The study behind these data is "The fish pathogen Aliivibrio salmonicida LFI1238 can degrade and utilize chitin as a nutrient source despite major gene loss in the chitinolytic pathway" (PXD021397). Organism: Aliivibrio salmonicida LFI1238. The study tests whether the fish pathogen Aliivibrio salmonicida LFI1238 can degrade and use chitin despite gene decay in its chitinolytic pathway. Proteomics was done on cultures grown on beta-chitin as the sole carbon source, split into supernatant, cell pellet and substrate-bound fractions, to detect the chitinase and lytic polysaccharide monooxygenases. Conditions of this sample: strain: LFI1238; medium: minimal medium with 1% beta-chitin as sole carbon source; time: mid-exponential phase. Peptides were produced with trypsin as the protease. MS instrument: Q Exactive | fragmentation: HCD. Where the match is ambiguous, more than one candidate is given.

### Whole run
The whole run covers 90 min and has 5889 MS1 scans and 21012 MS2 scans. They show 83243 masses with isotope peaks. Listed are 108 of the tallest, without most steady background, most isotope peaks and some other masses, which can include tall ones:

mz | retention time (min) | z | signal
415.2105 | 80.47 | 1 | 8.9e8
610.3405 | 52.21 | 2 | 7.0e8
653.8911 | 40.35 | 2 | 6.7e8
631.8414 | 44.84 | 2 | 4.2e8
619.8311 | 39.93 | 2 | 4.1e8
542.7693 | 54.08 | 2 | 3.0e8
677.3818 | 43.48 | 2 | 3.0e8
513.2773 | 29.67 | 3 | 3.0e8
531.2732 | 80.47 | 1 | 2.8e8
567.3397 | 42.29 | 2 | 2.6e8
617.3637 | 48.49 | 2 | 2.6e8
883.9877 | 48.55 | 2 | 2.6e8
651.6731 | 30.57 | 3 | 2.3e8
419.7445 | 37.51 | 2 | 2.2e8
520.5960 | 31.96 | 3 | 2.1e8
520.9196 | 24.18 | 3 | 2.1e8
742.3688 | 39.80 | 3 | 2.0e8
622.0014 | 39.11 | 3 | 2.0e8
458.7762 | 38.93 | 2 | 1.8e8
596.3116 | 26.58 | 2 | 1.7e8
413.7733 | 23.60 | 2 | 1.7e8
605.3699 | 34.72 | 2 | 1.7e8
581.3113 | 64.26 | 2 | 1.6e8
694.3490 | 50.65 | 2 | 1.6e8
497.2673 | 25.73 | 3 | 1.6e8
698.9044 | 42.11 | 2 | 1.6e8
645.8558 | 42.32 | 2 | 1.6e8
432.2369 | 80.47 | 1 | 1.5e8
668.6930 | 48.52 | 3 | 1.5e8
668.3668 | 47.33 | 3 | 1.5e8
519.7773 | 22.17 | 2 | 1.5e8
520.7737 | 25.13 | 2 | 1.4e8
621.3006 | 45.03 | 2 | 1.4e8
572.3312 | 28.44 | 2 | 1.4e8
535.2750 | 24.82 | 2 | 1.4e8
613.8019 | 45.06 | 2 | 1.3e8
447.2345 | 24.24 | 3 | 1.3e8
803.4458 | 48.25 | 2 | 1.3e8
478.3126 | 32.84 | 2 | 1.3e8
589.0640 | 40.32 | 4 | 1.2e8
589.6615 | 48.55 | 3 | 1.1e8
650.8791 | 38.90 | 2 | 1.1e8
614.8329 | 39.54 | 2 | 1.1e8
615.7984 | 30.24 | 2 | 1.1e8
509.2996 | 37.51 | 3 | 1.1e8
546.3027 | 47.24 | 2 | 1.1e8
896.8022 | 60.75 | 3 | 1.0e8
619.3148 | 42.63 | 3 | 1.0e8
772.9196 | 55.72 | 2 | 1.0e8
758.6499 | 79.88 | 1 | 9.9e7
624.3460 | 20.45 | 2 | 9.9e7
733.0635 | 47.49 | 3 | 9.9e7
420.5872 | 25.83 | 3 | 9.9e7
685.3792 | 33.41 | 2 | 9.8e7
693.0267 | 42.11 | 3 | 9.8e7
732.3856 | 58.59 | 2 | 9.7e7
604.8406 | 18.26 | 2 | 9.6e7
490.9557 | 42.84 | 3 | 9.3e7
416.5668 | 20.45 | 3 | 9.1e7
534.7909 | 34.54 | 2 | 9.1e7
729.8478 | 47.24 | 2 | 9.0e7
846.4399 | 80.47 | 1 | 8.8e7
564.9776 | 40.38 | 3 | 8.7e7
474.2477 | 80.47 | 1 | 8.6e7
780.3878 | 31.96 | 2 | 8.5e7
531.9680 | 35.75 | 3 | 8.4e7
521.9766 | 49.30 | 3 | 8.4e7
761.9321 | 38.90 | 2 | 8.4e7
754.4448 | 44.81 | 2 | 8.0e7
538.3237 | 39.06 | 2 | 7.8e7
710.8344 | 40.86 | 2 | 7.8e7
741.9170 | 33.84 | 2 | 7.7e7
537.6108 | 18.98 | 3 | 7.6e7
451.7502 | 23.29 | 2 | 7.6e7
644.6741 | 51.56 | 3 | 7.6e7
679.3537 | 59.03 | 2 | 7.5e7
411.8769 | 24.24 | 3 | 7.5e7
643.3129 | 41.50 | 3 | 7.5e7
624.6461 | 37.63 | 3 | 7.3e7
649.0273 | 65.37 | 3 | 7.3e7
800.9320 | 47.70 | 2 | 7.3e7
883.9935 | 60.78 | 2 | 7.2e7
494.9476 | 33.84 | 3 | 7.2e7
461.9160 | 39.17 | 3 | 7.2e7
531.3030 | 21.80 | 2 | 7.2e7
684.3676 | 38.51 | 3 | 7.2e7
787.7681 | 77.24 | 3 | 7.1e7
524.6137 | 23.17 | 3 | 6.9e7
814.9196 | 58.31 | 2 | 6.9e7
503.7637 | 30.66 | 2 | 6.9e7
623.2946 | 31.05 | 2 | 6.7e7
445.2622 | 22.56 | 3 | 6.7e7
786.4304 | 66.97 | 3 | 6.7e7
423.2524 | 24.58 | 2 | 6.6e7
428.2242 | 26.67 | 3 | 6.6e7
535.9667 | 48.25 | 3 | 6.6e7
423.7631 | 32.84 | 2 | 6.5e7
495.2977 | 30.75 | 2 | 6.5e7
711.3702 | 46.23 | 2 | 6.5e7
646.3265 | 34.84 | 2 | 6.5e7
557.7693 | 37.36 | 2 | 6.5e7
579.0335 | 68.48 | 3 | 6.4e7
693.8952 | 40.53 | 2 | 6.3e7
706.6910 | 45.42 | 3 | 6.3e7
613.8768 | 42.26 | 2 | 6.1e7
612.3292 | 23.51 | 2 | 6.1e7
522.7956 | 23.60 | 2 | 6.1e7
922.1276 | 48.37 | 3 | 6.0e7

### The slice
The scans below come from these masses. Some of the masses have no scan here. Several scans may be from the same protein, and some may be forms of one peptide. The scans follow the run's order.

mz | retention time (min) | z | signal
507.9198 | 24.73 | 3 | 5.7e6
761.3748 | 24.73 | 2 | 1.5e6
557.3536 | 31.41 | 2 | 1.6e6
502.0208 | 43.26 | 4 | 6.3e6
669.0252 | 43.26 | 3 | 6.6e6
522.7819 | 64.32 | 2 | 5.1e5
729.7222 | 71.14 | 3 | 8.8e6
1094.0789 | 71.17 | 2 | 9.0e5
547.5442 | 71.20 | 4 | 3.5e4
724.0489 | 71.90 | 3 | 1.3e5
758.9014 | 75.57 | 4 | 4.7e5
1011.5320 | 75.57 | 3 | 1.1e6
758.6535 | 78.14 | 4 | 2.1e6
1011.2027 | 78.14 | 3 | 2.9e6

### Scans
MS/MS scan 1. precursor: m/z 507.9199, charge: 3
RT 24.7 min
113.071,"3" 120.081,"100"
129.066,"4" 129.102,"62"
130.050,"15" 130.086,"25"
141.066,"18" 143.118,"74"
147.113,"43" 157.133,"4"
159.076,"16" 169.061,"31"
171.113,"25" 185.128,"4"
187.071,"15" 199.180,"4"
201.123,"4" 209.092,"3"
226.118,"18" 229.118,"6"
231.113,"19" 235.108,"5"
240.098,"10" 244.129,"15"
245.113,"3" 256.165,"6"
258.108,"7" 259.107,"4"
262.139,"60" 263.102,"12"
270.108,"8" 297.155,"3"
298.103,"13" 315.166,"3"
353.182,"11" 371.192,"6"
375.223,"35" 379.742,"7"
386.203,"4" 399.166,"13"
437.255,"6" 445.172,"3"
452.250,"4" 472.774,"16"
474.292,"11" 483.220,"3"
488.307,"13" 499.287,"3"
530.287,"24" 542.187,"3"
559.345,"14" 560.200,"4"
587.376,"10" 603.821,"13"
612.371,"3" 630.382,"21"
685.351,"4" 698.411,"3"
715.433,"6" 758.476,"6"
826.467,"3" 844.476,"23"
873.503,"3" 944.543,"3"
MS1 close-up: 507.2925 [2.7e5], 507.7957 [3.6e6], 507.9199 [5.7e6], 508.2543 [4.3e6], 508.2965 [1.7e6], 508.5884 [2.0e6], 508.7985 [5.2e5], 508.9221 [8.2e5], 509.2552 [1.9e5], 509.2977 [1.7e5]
Assignments: 147.113 (y(1) +K), 262.139 (y(2) +D), 375.223 (y(3) +I), 488.307 (y(4) +L), 559.345 (y(5) +A), 630.382 (y(6) +A), 758.476 (y(7) +K), 379.742 (y(7)^2), 873.503 (y(8) +D), 437.255 (y(8)^2), 944.543 (y(9) +A), 472.774 (y(9)^2), 530.287 (y(10)^2 +D), 603.821 (y(11)^2 +F), 187.071 (b(2) +EG), 129.102 (y(1)-H2O), 130.086 (y(1)-NH3), 244.129 (y(2)-H2O), 245.113 (y(2)-NH3), 612.371 (y(6)-H2O), 169.061 (b(2)-H2O), 298.103 (b(3)-H2O), 445.172 (b(4)-H2O), 560.200 (b(5)-H2O), 159.076 (a(2)), 157.133 (int(AL-CO)), 185.128 (int(AL)), 201.123 (int(ID-CO)), 229.118 (int(ID)), 235.108 (int(FD-CO)), 256.165 (int(AAL)), 263.102 (int(FD)), 315.166 (int(ADK)), 386.203 (int(ADKA)), 120.081 (imm. F)
First choice: EGEFDADKAALIDK [confident, 99%]
Protein: ATP phosphoribosyltransferase (hisG, B6EJ87)
Another precursor seems to contribute: AVEQLVLDK (2+, m/z 507.80): 171.113 (b(2)), 474.292 (y(4)), 587.376 (y(5)), 715.433 (y(6)), 844.476 (y(7))

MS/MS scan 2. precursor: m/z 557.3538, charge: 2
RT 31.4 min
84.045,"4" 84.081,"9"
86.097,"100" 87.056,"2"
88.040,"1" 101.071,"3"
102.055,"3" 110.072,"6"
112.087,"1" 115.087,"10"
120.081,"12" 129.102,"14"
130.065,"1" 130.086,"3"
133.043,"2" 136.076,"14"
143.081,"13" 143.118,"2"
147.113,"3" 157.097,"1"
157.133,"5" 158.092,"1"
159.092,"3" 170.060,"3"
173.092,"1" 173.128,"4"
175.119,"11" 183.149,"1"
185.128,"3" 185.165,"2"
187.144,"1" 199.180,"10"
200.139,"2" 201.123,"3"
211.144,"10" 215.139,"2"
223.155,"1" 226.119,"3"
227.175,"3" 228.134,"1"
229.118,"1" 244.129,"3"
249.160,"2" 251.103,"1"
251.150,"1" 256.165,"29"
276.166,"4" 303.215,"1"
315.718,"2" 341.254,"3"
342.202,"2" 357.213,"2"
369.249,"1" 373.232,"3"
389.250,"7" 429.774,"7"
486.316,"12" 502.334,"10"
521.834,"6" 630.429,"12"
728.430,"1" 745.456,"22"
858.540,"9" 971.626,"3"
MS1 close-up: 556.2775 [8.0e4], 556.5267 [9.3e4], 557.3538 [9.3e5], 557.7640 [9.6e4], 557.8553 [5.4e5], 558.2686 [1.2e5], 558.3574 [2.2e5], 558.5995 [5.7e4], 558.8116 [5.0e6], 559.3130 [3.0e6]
Assignments: 175.119 (y(1) +R), 276.166 (y(2) +T), 389.250 (y(3) +L), 502.334 (y(4) +L), 630.429 (y(5) +K), 315.718 (y(5)^2), 745.456 (y(6) +D), 373.232 (y(6)^2), 858.540 (y(7) +I), 429.774 (y(7)^2), 971.626 (y(8) +L), 486.316 (y(8)^2), 521.834 (y(9)^2 +A), 143.081 (b(2) +AA), 256.165 (b(3) +L), 369.249 (b(4) +I), 158.092 (y(1)-NH3), 728.430 (y(6)-NH3), 115.087 (a(2)), 341.254 (a(4)), 157.133 (int(AL-CO)), 185.128 (int(AL)), 187.144 (int(LT-CO)), 199.180 (int(LI-CO)), 201.123 (int(ID-CO)), 215.139 (int(LT)), 227.175 (int(LI)), 229.118 (int(ID)), 244.129 (int(DK)), 342.202 (int(LID)), 357.213 (int(IDK)), 84.081 (imm. K-NH3), 86.097 (imm. L/I), 88.040 (imm. D), 112.087 (imm. R-NH3)
First choice: AALIDKLLTR [confident, 99%]
Protein: ATP phosphoribosyltransferase (hisG, B6EJ87)

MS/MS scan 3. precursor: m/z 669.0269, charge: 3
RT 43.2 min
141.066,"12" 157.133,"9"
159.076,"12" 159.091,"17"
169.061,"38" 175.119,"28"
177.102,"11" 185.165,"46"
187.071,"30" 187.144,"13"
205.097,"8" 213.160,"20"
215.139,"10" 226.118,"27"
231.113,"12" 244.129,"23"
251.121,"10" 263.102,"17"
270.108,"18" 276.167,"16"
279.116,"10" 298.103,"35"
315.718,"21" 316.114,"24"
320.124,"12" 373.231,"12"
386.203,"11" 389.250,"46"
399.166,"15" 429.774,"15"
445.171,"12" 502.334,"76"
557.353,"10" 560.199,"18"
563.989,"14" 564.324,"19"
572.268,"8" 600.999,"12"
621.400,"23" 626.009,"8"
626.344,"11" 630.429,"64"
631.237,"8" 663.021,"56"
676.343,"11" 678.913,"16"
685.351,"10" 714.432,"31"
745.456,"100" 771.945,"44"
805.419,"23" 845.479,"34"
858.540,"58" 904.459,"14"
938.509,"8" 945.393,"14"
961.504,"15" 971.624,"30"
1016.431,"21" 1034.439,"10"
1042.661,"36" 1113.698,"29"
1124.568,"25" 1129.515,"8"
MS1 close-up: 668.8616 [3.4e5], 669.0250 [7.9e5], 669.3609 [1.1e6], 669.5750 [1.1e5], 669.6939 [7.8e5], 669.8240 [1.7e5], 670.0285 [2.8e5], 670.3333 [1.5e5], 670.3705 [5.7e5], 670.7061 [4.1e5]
Compared with scan 1, this peptide measures about 483.32 Da heavier. Recurring here: that scan's b(2). Shifted by that mass: that scan's y(1) to 630.429 (y(5) here), y(2) to 745.456 (y(6) here), y(3) to 858.540 (y(7) here), y(4) to 971.624 (y(8) here), y(5) to 1042.661 (y(9) here).
Assignments: 175.119 (y(1) +R), 276.167 (y(2) +T), 389.250 (y(3) +L), 502.334 (y(4) +L), 630.429 (y(5) +K), 315.718 (y(5)^2), 745.456 (y(6) +D), 373.231 (y(6)^2), 858.540 (y(7) +I), 429.774 (y(7)^2), 971.624 (y(8) +L), 1042.661 (y(9) +A), 1113.698 (y(10) +A), 557.353 (y(10)^2), 621.400 (y(11)^2 +K), 678.913 (y(12)^2 +D), 714.432 (y(13)^2 +A), 771.945 (y(14)^2 +D), 845.479 (y(15)^2 +F), 563.989 (y(15)^3), 938.509 (y(17)^2 +GE), 626.009 (y(17)^3), 187.071 (b(2) +EG), 316.114 (b(3) +E), 1034.439 (b(10)), 169.061 (b(2)-H2O), 298.103 (b(3)-H2O), 445.171 (b(4)-H2O), 560.199 (b(5)-H2O), 631.237 (b(6)-H2O), 945.393 (b(9)-H2O), 1016.431 (b(10)-H2O), 1129.515 (b(11)-H2O), 159.076 (a(2)), 663.021 (precursor-H2O^3), 187.144 (int(LT-CO)), 215.139 (int(LT)), 244.129 (int(DK)), 263.102 (int(FD)), 386.203 (int(ADKA)), 564.324 (y(15)^3 M+1), 626.344 (y(17)^3 M+1)
First choice: EGEFDADKAALIDKLLTR [confident, 99%]
Protein: ATP phosphoribosyltransferase (hisG, B6EJ87)

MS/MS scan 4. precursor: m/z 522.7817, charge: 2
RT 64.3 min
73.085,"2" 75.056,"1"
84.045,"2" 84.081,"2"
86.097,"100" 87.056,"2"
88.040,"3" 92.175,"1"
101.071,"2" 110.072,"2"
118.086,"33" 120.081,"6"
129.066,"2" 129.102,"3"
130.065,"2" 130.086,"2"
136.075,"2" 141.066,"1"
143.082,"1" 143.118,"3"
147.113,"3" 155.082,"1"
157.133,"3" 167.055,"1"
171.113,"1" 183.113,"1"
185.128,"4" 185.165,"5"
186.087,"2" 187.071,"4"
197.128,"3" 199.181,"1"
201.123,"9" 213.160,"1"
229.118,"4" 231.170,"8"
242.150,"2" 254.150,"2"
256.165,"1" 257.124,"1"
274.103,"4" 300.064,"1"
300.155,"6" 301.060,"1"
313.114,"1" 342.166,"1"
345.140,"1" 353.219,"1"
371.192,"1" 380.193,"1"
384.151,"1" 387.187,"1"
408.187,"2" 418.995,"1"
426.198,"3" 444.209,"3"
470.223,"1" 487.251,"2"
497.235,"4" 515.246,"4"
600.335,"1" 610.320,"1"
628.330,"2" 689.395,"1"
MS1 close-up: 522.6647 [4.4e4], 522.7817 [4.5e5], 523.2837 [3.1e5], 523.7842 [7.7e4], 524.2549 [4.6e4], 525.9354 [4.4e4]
Assignments: 118.086 (y(1) +V), 231.170 (y(2) +L), 129.066 (b(2) +AG), 242.150 (b(3) +L), 444.209 (b(5) +SD), 515.246 (b(6) +A), 628.330 (b(7) +I), 213.160 (y(2)-H2O), 426.198 (b(5)-H2O), 497.235 (b(6)-H2O), 610.320 (b(7)-H2O), 101.071 (a(2)), 487.251 (a(6)), 600.335 (a(7)), 143.118 (int(GL-CO)), 157.133 (int(AI-CO)), 171.113 (int(GL)), 183.113 (int(LS-H2O)), 185.128 (int(AI)), 187.071 (int(DA)), 201.123 (int(LS)), 229.118 (int(DL)), 256.165 (int(AIA)), 274.103 (int(SDA)), 300.155 (int(DAI)), 371.192 (int(DAIA)), 387.187 (int(LSDA)), 86.097 (imm. L/I), 88.040 (imm. D)
First choice: AGLSDAIADLV [confident, 99%]
Protein: ATP phosphoribosyltransferase (hisG, B6EJ87)

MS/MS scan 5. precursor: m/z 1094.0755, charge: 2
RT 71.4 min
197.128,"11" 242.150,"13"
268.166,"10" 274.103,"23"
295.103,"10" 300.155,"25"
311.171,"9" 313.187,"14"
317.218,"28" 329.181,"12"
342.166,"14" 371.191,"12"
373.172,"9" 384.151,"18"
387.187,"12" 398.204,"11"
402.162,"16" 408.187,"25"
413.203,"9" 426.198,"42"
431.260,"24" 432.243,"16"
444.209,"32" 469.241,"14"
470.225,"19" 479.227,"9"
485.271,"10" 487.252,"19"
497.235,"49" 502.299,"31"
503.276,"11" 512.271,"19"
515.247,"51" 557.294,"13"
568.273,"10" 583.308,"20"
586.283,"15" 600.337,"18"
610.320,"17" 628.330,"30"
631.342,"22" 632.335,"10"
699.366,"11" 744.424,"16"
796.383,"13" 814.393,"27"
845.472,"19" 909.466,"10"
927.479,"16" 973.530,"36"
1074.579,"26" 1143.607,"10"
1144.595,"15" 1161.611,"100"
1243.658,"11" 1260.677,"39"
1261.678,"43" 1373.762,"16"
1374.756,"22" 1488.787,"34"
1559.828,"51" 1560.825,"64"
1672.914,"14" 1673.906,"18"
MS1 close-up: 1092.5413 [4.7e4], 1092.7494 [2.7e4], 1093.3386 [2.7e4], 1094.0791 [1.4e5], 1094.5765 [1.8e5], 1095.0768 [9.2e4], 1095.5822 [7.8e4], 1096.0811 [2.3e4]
Against scan 4, this peptide measures about 1142.59 Da heavier. The peaks in common include scan 4's b(3), b(5), b(6) and b(7). Moved by the same mass: that scan's y(1) to 1260.677 (y(13) here), y(2) to 1373.762 (y(14) here).
Assignments: 317.218 (y(3) +GLK), 431.260 (y(4) +N), 502.299 (y(5) +A), 631.342 (y(6) +E), 744.424 (y(7) +L), 845.472 (y(8) +T), 973.530 (y(10) +GA), 1074.579 (y(11) +T), 1161.611 (y(12) +S), 1260.677 (y(13) +V), 1373.762 (y(14) +L), 1488.787 (y(15) +D), 1559.828 (y(16) +A), 1672.914 (y(17) +I), 242.150 (b(3) +AGL), 329.181 (b(4) +S), 444.209 (b(5) +D), 515.247 (b(6) +A), 628.330 (b(7) +I), 699.366 (b(8) +A), 814.393 (b(9) +D), 927.479 (b(10) +L), 485.271 (y(5)-NH3), 1143.607 (y(12)-H2O), 1243.658 (y(13)-NH3), 311.171 (b(4)-H2O), 426.198 (b(5)-H2O), 497.235 (b(6)-H2O), 610.320 (b(7)-H2O), 796.383 (b(9)-H2O), 909.466 (b(10)-H2O), 487.252 (a(6)), 600.337 (a(7)), 274.103 (int(SDA)), 300.155 (int(DAI)), 371.191 (int(DAIA)), 373.172 (int(GLSD)), 387.187 (int(LSDA)), 1261.678 (y(13) M+1), 1374.756 (y(14) M+1), 1560.825 (y(16) M+1), 1673.906 (y(17) M+1)
First choice: AGLSDAIADLVSTGATLEANGLK [confident, 99%]
Protein: ATP phosphoribosyltransferase (hisG, B6EJ87)

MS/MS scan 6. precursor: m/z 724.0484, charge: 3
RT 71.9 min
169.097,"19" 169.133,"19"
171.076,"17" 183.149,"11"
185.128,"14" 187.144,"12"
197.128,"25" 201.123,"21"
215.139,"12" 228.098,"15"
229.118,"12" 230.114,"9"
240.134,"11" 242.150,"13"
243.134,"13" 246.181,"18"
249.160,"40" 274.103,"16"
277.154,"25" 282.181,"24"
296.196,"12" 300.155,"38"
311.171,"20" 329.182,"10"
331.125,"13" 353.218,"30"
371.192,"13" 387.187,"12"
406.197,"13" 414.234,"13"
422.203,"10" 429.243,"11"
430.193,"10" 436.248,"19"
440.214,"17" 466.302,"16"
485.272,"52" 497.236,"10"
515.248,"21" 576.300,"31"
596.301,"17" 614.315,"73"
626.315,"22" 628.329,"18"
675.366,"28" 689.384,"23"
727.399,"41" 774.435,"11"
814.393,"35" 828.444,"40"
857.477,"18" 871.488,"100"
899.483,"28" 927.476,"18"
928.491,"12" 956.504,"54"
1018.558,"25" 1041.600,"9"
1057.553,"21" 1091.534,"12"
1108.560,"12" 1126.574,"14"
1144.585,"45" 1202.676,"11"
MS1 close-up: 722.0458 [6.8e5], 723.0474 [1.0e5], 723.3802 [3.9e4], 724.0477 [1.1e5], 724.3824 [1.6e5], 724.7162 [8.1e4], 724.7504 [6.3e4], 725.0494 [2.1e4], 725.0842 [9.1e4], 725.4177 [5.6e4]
Compared with scan 5, this peptide measures about 17.01 Da lighter. Recurring here: that scan's b(3), b(4), b(6), b(7), b(9) and b(10). Shifted by that mass: scan 5's y(6) to 614.315, y(7) to 727.399, y(8) to 828.444, y(10) to 956.504, y(11) to 1057.553.
Assignments: 414.234 (y(4)), 485.272 (y(5) +A), 614.315 (y(6) +E), 727.399 (y(7) +L), 828.444 (y(8) +T), 899.483 (y(9) +A), 956.504 (y(10) +G), 1057.553 (y(11) +T), 1144.585 (y(12) +S), 242.150 (b(3) +AGL), 329.182 (b(4) +S), 515.248 (b(6) +DA), 628.329 (b(7) +I), 814.393 (b(9) +AD), 927.476 (b(10) +L), 596.301 (y(6)-H2O), 1126.574 (y(12)-H2O), 311.171 (b(4)-H2O), 497.236 (b(6)-H2O), 230.114 (int(TGA)), 274.103 (int(SDA)), 300.155 (int(DAI)), 371.192 (int(DAIA)), 387.187 (int(LSDA))
First choice: AGLSDAIADLVSTGATLEAN(-nh3)GLK [leaning, 70%]; else anything else [doubtful, 30%]
Protein: ATP phosphoribosyltransferase (hisG, B6EJ87), if the peptide is right

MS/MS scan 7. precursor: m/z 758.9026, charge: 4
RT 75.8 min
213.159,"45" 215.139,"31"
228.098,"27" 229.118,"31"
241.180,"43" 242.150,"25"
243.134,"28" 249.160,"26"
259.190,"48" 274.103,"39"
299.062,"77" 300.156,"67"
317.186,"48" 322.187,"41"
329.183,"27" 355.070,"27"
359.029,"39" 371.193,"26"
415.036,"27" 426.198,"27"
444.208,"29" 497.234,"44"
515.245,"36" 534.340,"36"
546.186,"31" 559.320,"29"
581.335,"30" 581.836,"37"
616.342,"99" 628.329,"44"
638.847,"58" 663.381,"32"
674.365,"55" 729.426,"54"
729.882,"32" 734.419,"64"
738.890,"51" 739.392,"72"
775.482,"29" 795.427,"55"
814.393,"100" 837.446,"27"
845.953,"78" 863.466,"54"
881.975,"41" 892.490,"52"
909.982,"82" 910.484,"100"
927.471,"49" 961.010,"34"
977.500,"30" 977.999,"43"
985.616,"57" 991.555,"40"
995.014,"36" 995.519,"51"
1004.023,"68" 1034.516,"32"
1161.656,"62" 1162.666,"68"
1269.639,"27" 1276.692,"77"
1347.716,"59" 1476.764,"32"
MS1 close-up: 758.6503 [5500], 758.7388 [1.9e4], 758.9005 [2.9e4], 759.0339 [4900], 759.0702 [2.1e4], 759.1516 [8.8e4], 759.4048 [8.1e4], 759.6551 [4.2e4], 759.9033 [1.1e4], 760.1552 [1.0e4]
Against scan 5, the neutral mass is about 845.44 Da heavier. The peaks in common include scan 5's b(3), b(4), b(5), b(6), b(7), b(9) and b(10). Shifted by that mass: that scan's y(4) to 1276.692 (y(11) here), y(5) to 1347.716 (y(12) here), y(6) to 1476.764 (y(13) here).
Assignments: 322.187 (y(2) +FR), 534.340 (y(4) +VI), 663.381 (y(5) +E), 734.419 (y(6) +A), 863.466 (y(7) +E), 991.555 (y(8) +K), 1161.656 (y(10) +GL), 581.335 (y(10)^2), 1276.692 (y(11) +N(deam)), 638.847 (y(11)^2), 1347.716 (y(12) +A), 674.365 (y(12)^2), 1476.764 (y(13) +E), 738.890 (y(13)^2), 795.427 (y(14)^2 +L), 845.953 (y(15)^2 +T), 909.982 (y(17)^2 +GA), 1004.023 (y(19)^2 +ST), 242.150 (b(3) +AGL), 329.183 (b(4) +S), 444.208 (b(5) +D), 515.245 (b(6) +A), 628.329 (b(7) +I), 814.393 (b(9) +AD), 927.471 (b(10) +L), 729.882 (y(13)-H2O^2), 837.446 (y(15)-NH3^2), 995.014 (y(19)-H2O^2), 426.198 (b(5)-H2O), 497.234 (b(6)-H2O), 213.159 (int(LV)), 215.139 (int(TL)), 229.118 (int(DL)), 243.134 (int(LE)), 274.103 (int(SDA)), 300.156 (int(DAI)), 371.193 (int(DAIA)), 581.836 (y(10)^2 M+1), 739.392 (y(13)^2 M+1), 910.484 (y(17)^2 M+1), 995.519 (y(19)-H2O^2 M+1), 1162.666 (y(10) M+1)
First choice: AGLSDAIADLVSTGATLEAN(deam)GLKEAEVIFR [confident, 99%]
Protein: ATP phosphoribosyltransferase (hisG, B6EJ87)

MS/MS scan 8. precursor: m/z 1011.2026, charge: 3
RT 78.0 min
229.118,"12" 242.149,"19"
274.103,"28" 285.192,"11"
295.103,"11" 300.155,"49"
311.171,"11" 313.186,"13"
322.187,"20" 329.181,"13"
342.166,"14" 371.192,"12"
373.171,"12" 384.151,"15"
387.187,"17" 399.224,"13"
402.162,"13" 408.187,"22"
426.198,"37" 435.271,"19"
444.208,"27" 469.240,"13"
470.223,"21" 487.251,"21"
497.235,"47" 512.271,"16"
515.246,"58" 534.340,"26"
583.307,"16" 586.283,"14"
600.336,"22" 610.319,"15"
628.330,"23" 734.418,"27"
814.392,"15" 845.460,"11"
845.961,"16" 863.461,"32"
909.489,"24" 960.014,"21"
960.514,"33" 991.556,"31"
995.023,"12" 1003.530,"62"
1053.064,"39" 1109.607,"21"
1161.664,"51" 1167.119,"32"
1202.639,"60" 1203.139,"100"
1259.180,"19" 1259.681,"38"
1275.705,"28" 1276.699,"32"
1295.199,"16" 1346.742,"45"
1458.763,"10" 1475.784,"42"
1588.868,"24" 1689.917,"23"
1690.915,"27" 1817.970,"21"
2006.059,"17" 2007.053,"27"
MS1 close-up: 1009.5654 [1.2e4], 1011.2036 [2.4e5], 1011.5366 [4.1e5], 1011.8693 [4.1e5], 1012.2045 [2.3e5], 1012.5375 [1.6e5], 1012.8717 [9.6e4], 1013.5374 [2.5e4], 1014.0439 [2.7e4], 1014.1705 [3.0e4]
Against scan 7, this peptide measures about 1.00 Da lighter. The peaks in common include that scan's b(7), b(9), y(2), y(4), y(6), y(7), y(8) and y(10). Shifted by that mass, divided by the ion's charge: that scan's y(11) to 1275.705, y(12) to 1346.742, y(13) to 1475.784, y(15)^2 to 845.460, y(17)^2 to 909.489.
Assignments: 322.187 (y(2) +FR), 435.271 (y(3) +I), 534.340 (y(4) +V), 734.418 (y(6) +AE), 863.461 (y(7) +E), 991.556 (y(8) +K), 1161.664 (y(10) +GL), 1275.705 (y(11) +N), 1346.742 (y(12) +A), 1475.784 (y(13) +E), 1588.868 (y(14) +L), 1689.917 (y(15) +T), 845.460 (y(15)^2), 1817.970 (y(17) +GA), 909.489 (y(17)^2), 960.014 (y(18)^2 +T), 2006.059 (y(19) +S), 1003.530 (y(19)^2), 1053.064 (y(20)^2 +V), 1109.607 (y(21)^2 +L), 1167.119 (y(22)^2 +D), 1202.639 (y(23)^2 +A), 1259.180 (y(24)^2 +I), 242.149 (b(3) +AGL), 329.181 (b(4) +S), 444.208 (b(5) +D), 515.246 (b(6) +A), 628.330 (b(7) +I), 814.392 (b(9) +AD), 1458.763 (y(13)-NH3), 995.023 (y(19)-NH3^2), 311.171 (b(4)-H2O), 426.198 (b(5)-H2O), 497.235 (b(6)-H2O), 610.319 (b(7)-H2O), 487.251 (a(6)), 600.336 (a(7)), 229.118 (int(DL)), 274.103 (int(SDA)), 300.155 (int(DAI)), 371.192 (int(DAIA)), 373.171 (int(GLSD)), 387.187 (int(LSDA)), 399.224 (int(ADLV)), 845.961 (y(15)^2 M+1), 960.514 (y(18)^2 M+1), 1203.139 (y(23)^2 M+1), 1259.681 (y(24)^2 M+1), 1276.699 (y(11) M+1), 1690.915 (y(15) M+1), 2007.053 (y(19) M+1)
First choice: AGLSDAIADLVSTGATLEANGLKEAEVIFR [confident, 99%]
Protein: ATP phosphoribosyltransferase (hisG, B6EJ87)

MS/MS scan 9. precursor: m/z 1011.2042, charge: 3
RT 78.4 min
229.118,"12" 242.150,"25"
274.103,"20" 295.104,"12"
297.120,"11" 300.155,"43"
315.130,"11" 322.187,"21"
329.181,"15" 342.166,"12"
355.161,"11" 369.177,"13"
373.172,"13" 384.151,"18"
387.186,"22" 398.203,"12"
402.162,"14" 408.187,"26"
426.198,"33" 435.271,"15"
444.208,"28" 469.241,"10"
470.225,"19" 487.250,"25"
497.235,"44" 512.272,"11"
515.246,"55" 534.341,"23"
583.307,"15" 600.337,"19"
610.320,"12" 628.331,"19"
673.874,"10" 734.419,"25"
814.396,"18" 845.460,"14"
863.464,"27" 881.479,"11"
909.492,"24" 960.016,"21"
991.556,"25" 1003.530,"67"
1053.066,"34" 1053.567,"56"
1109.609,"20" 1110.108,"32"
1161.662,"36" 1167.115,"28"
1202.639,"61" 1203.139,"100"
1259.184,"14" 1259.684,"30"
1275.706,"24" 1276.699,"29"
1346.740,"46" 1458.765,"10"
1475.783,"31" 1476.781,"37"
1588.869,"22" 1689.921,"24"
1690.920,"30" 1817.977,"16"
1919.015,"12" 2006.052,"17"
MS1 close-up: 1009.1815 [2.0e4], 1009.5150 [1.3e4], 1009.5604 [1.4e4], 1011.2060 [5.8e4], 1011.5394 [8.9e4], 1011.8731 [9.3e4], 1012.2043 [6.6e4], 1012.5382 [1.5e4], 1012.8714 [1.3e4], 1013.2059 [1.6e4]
The same precursor as scan 8 and at about the same time. Recurring here: scan 8's y(18)^2, y(19), y(19)^2, y(20)^2, y(21)^2, y(22)^2, y(23)^2 and y(24)^2.
Assignments: 322.187 (y(2) +FR), 435.271 (y(3) +I), 534.341 (y(4) +V), 734.419 (y(6) +AE), 863.464 (y(7) +E), 991.556 (y(8) +K), 1161.662 (y(10) +GL), 1275.706 (y(11) +N), 1346.740 (y(12) +A), 673.874 (y(12)^2), 1475.783 (y(13) +E), 1588.869 (y(14) +L), 1689.921 (y(15) +T), 845.460 (y(15)^2), 1817.977 (y(17) +GA), 909.492 (y(17)^2), 1919.015 (y(18) +T), 960.016 (y(18)^2), 2006.052 (y(19) +S), 1003.530 (y(19)^2), 1053.066 (y(20)^2 +V), 1109.609 (y(21)^2 +L), 1167.115 (y(22)^2 +D), 1202.639 (y(23)^2 +A), 1259.184 (y(24)^2 +I), 242.150 (b(3) +AGL), 329.181 (b(4) +S), 444.208 (b(5) +D), 515.246 (b(6) +A), 628.331 (b(7) +I), 814.396 (b(9) +AD), 1458.765 (y(13)-NH3), 426.198 (b(5)-H2O), 497.235 (b(6)-H2O), 610.320 (b(7)-H2O), 487.250 (a(6)), 600.337 (a(7)), 229.118 (int(DL)), 274.103 (int(SDA)), 297.120 (int(EAN-H2O)), 300.155 (int(DAI)), 315.130 (int(EAN)), 373.172 (int(GLSD)), 387.186 (int(LSDA)), 1053.567 (y(20)^2 M+1), 1110.108 (y(21)^2 M+1), 1203.139 (y(23)^2 M+1), 1259.684 (y(24)^2 M+1), 1276.699 (y(11) M+1), 1476.781 (y(13) M+1), 1690.920 (y(15) M+1)
First choice: AGLSDAIADLVSTGATLEANGLKEAEVIFR [confident, 99%]
Protein: ATP phosphoribosyltransferase (hisG, B6EJ87)

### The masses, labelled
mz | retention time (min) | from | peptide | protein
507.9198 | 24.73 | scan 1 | EGEFDADKAALIDK | hisG
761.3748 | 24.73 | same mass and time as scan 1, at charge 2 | EGEFDADKAALIDK | hisG
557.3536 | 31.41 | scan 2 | AALIDKLLTR | hisG
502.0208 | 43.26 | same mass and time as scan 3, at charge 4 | EGEFDADKAALIDKLLTR | hisG
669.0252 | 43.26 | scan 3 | EGEFDADKAALIDKLLTR | hisG
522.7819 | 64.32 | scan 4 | AGLSDAIADLV | hisG
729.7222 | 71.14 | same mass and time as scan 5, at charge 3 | AGLSDAIADLVSTGATLEANGLK | hisG
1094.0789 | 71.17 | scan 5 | AGLSDAIADLVSTGATLEANGLK | hisG
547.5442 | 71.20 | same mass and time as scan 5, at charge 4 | AGLSDAIADLVSTGATLEANGLK | hisG
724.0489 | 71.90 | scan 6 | AGLSDAIADLVSTGATLEAN(-nh3)GLK (uncertain) | hisG, if the peptide is right
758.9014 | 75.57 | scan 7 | AGLSDAIADLVSTGATLEAN(deam)GLKEAEVIFR | hisG
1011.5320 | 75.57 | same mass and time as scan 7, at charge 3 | AGLSDAIADLVSTGATLEAN(deam)GLKEAEVIFR | hisG
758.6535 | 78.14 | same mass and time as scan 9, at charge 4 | AGLSDAIADLVSTGATLEANGLKEAEVIFR | hisG
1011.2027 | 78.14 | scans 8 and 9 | AGLSDAIADLVSTGATLEANGLKEAEVIFR | hisG

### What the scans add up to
- Scans 1, 2, 3, 4, 5, 7, 8 and 9: 6 peptides of ATP phosphoribosyltransferase (hisG, B6EJ87). These scans cover residues 160-189 and 198-215 of its 298 residues. Scan 6 may belong here too.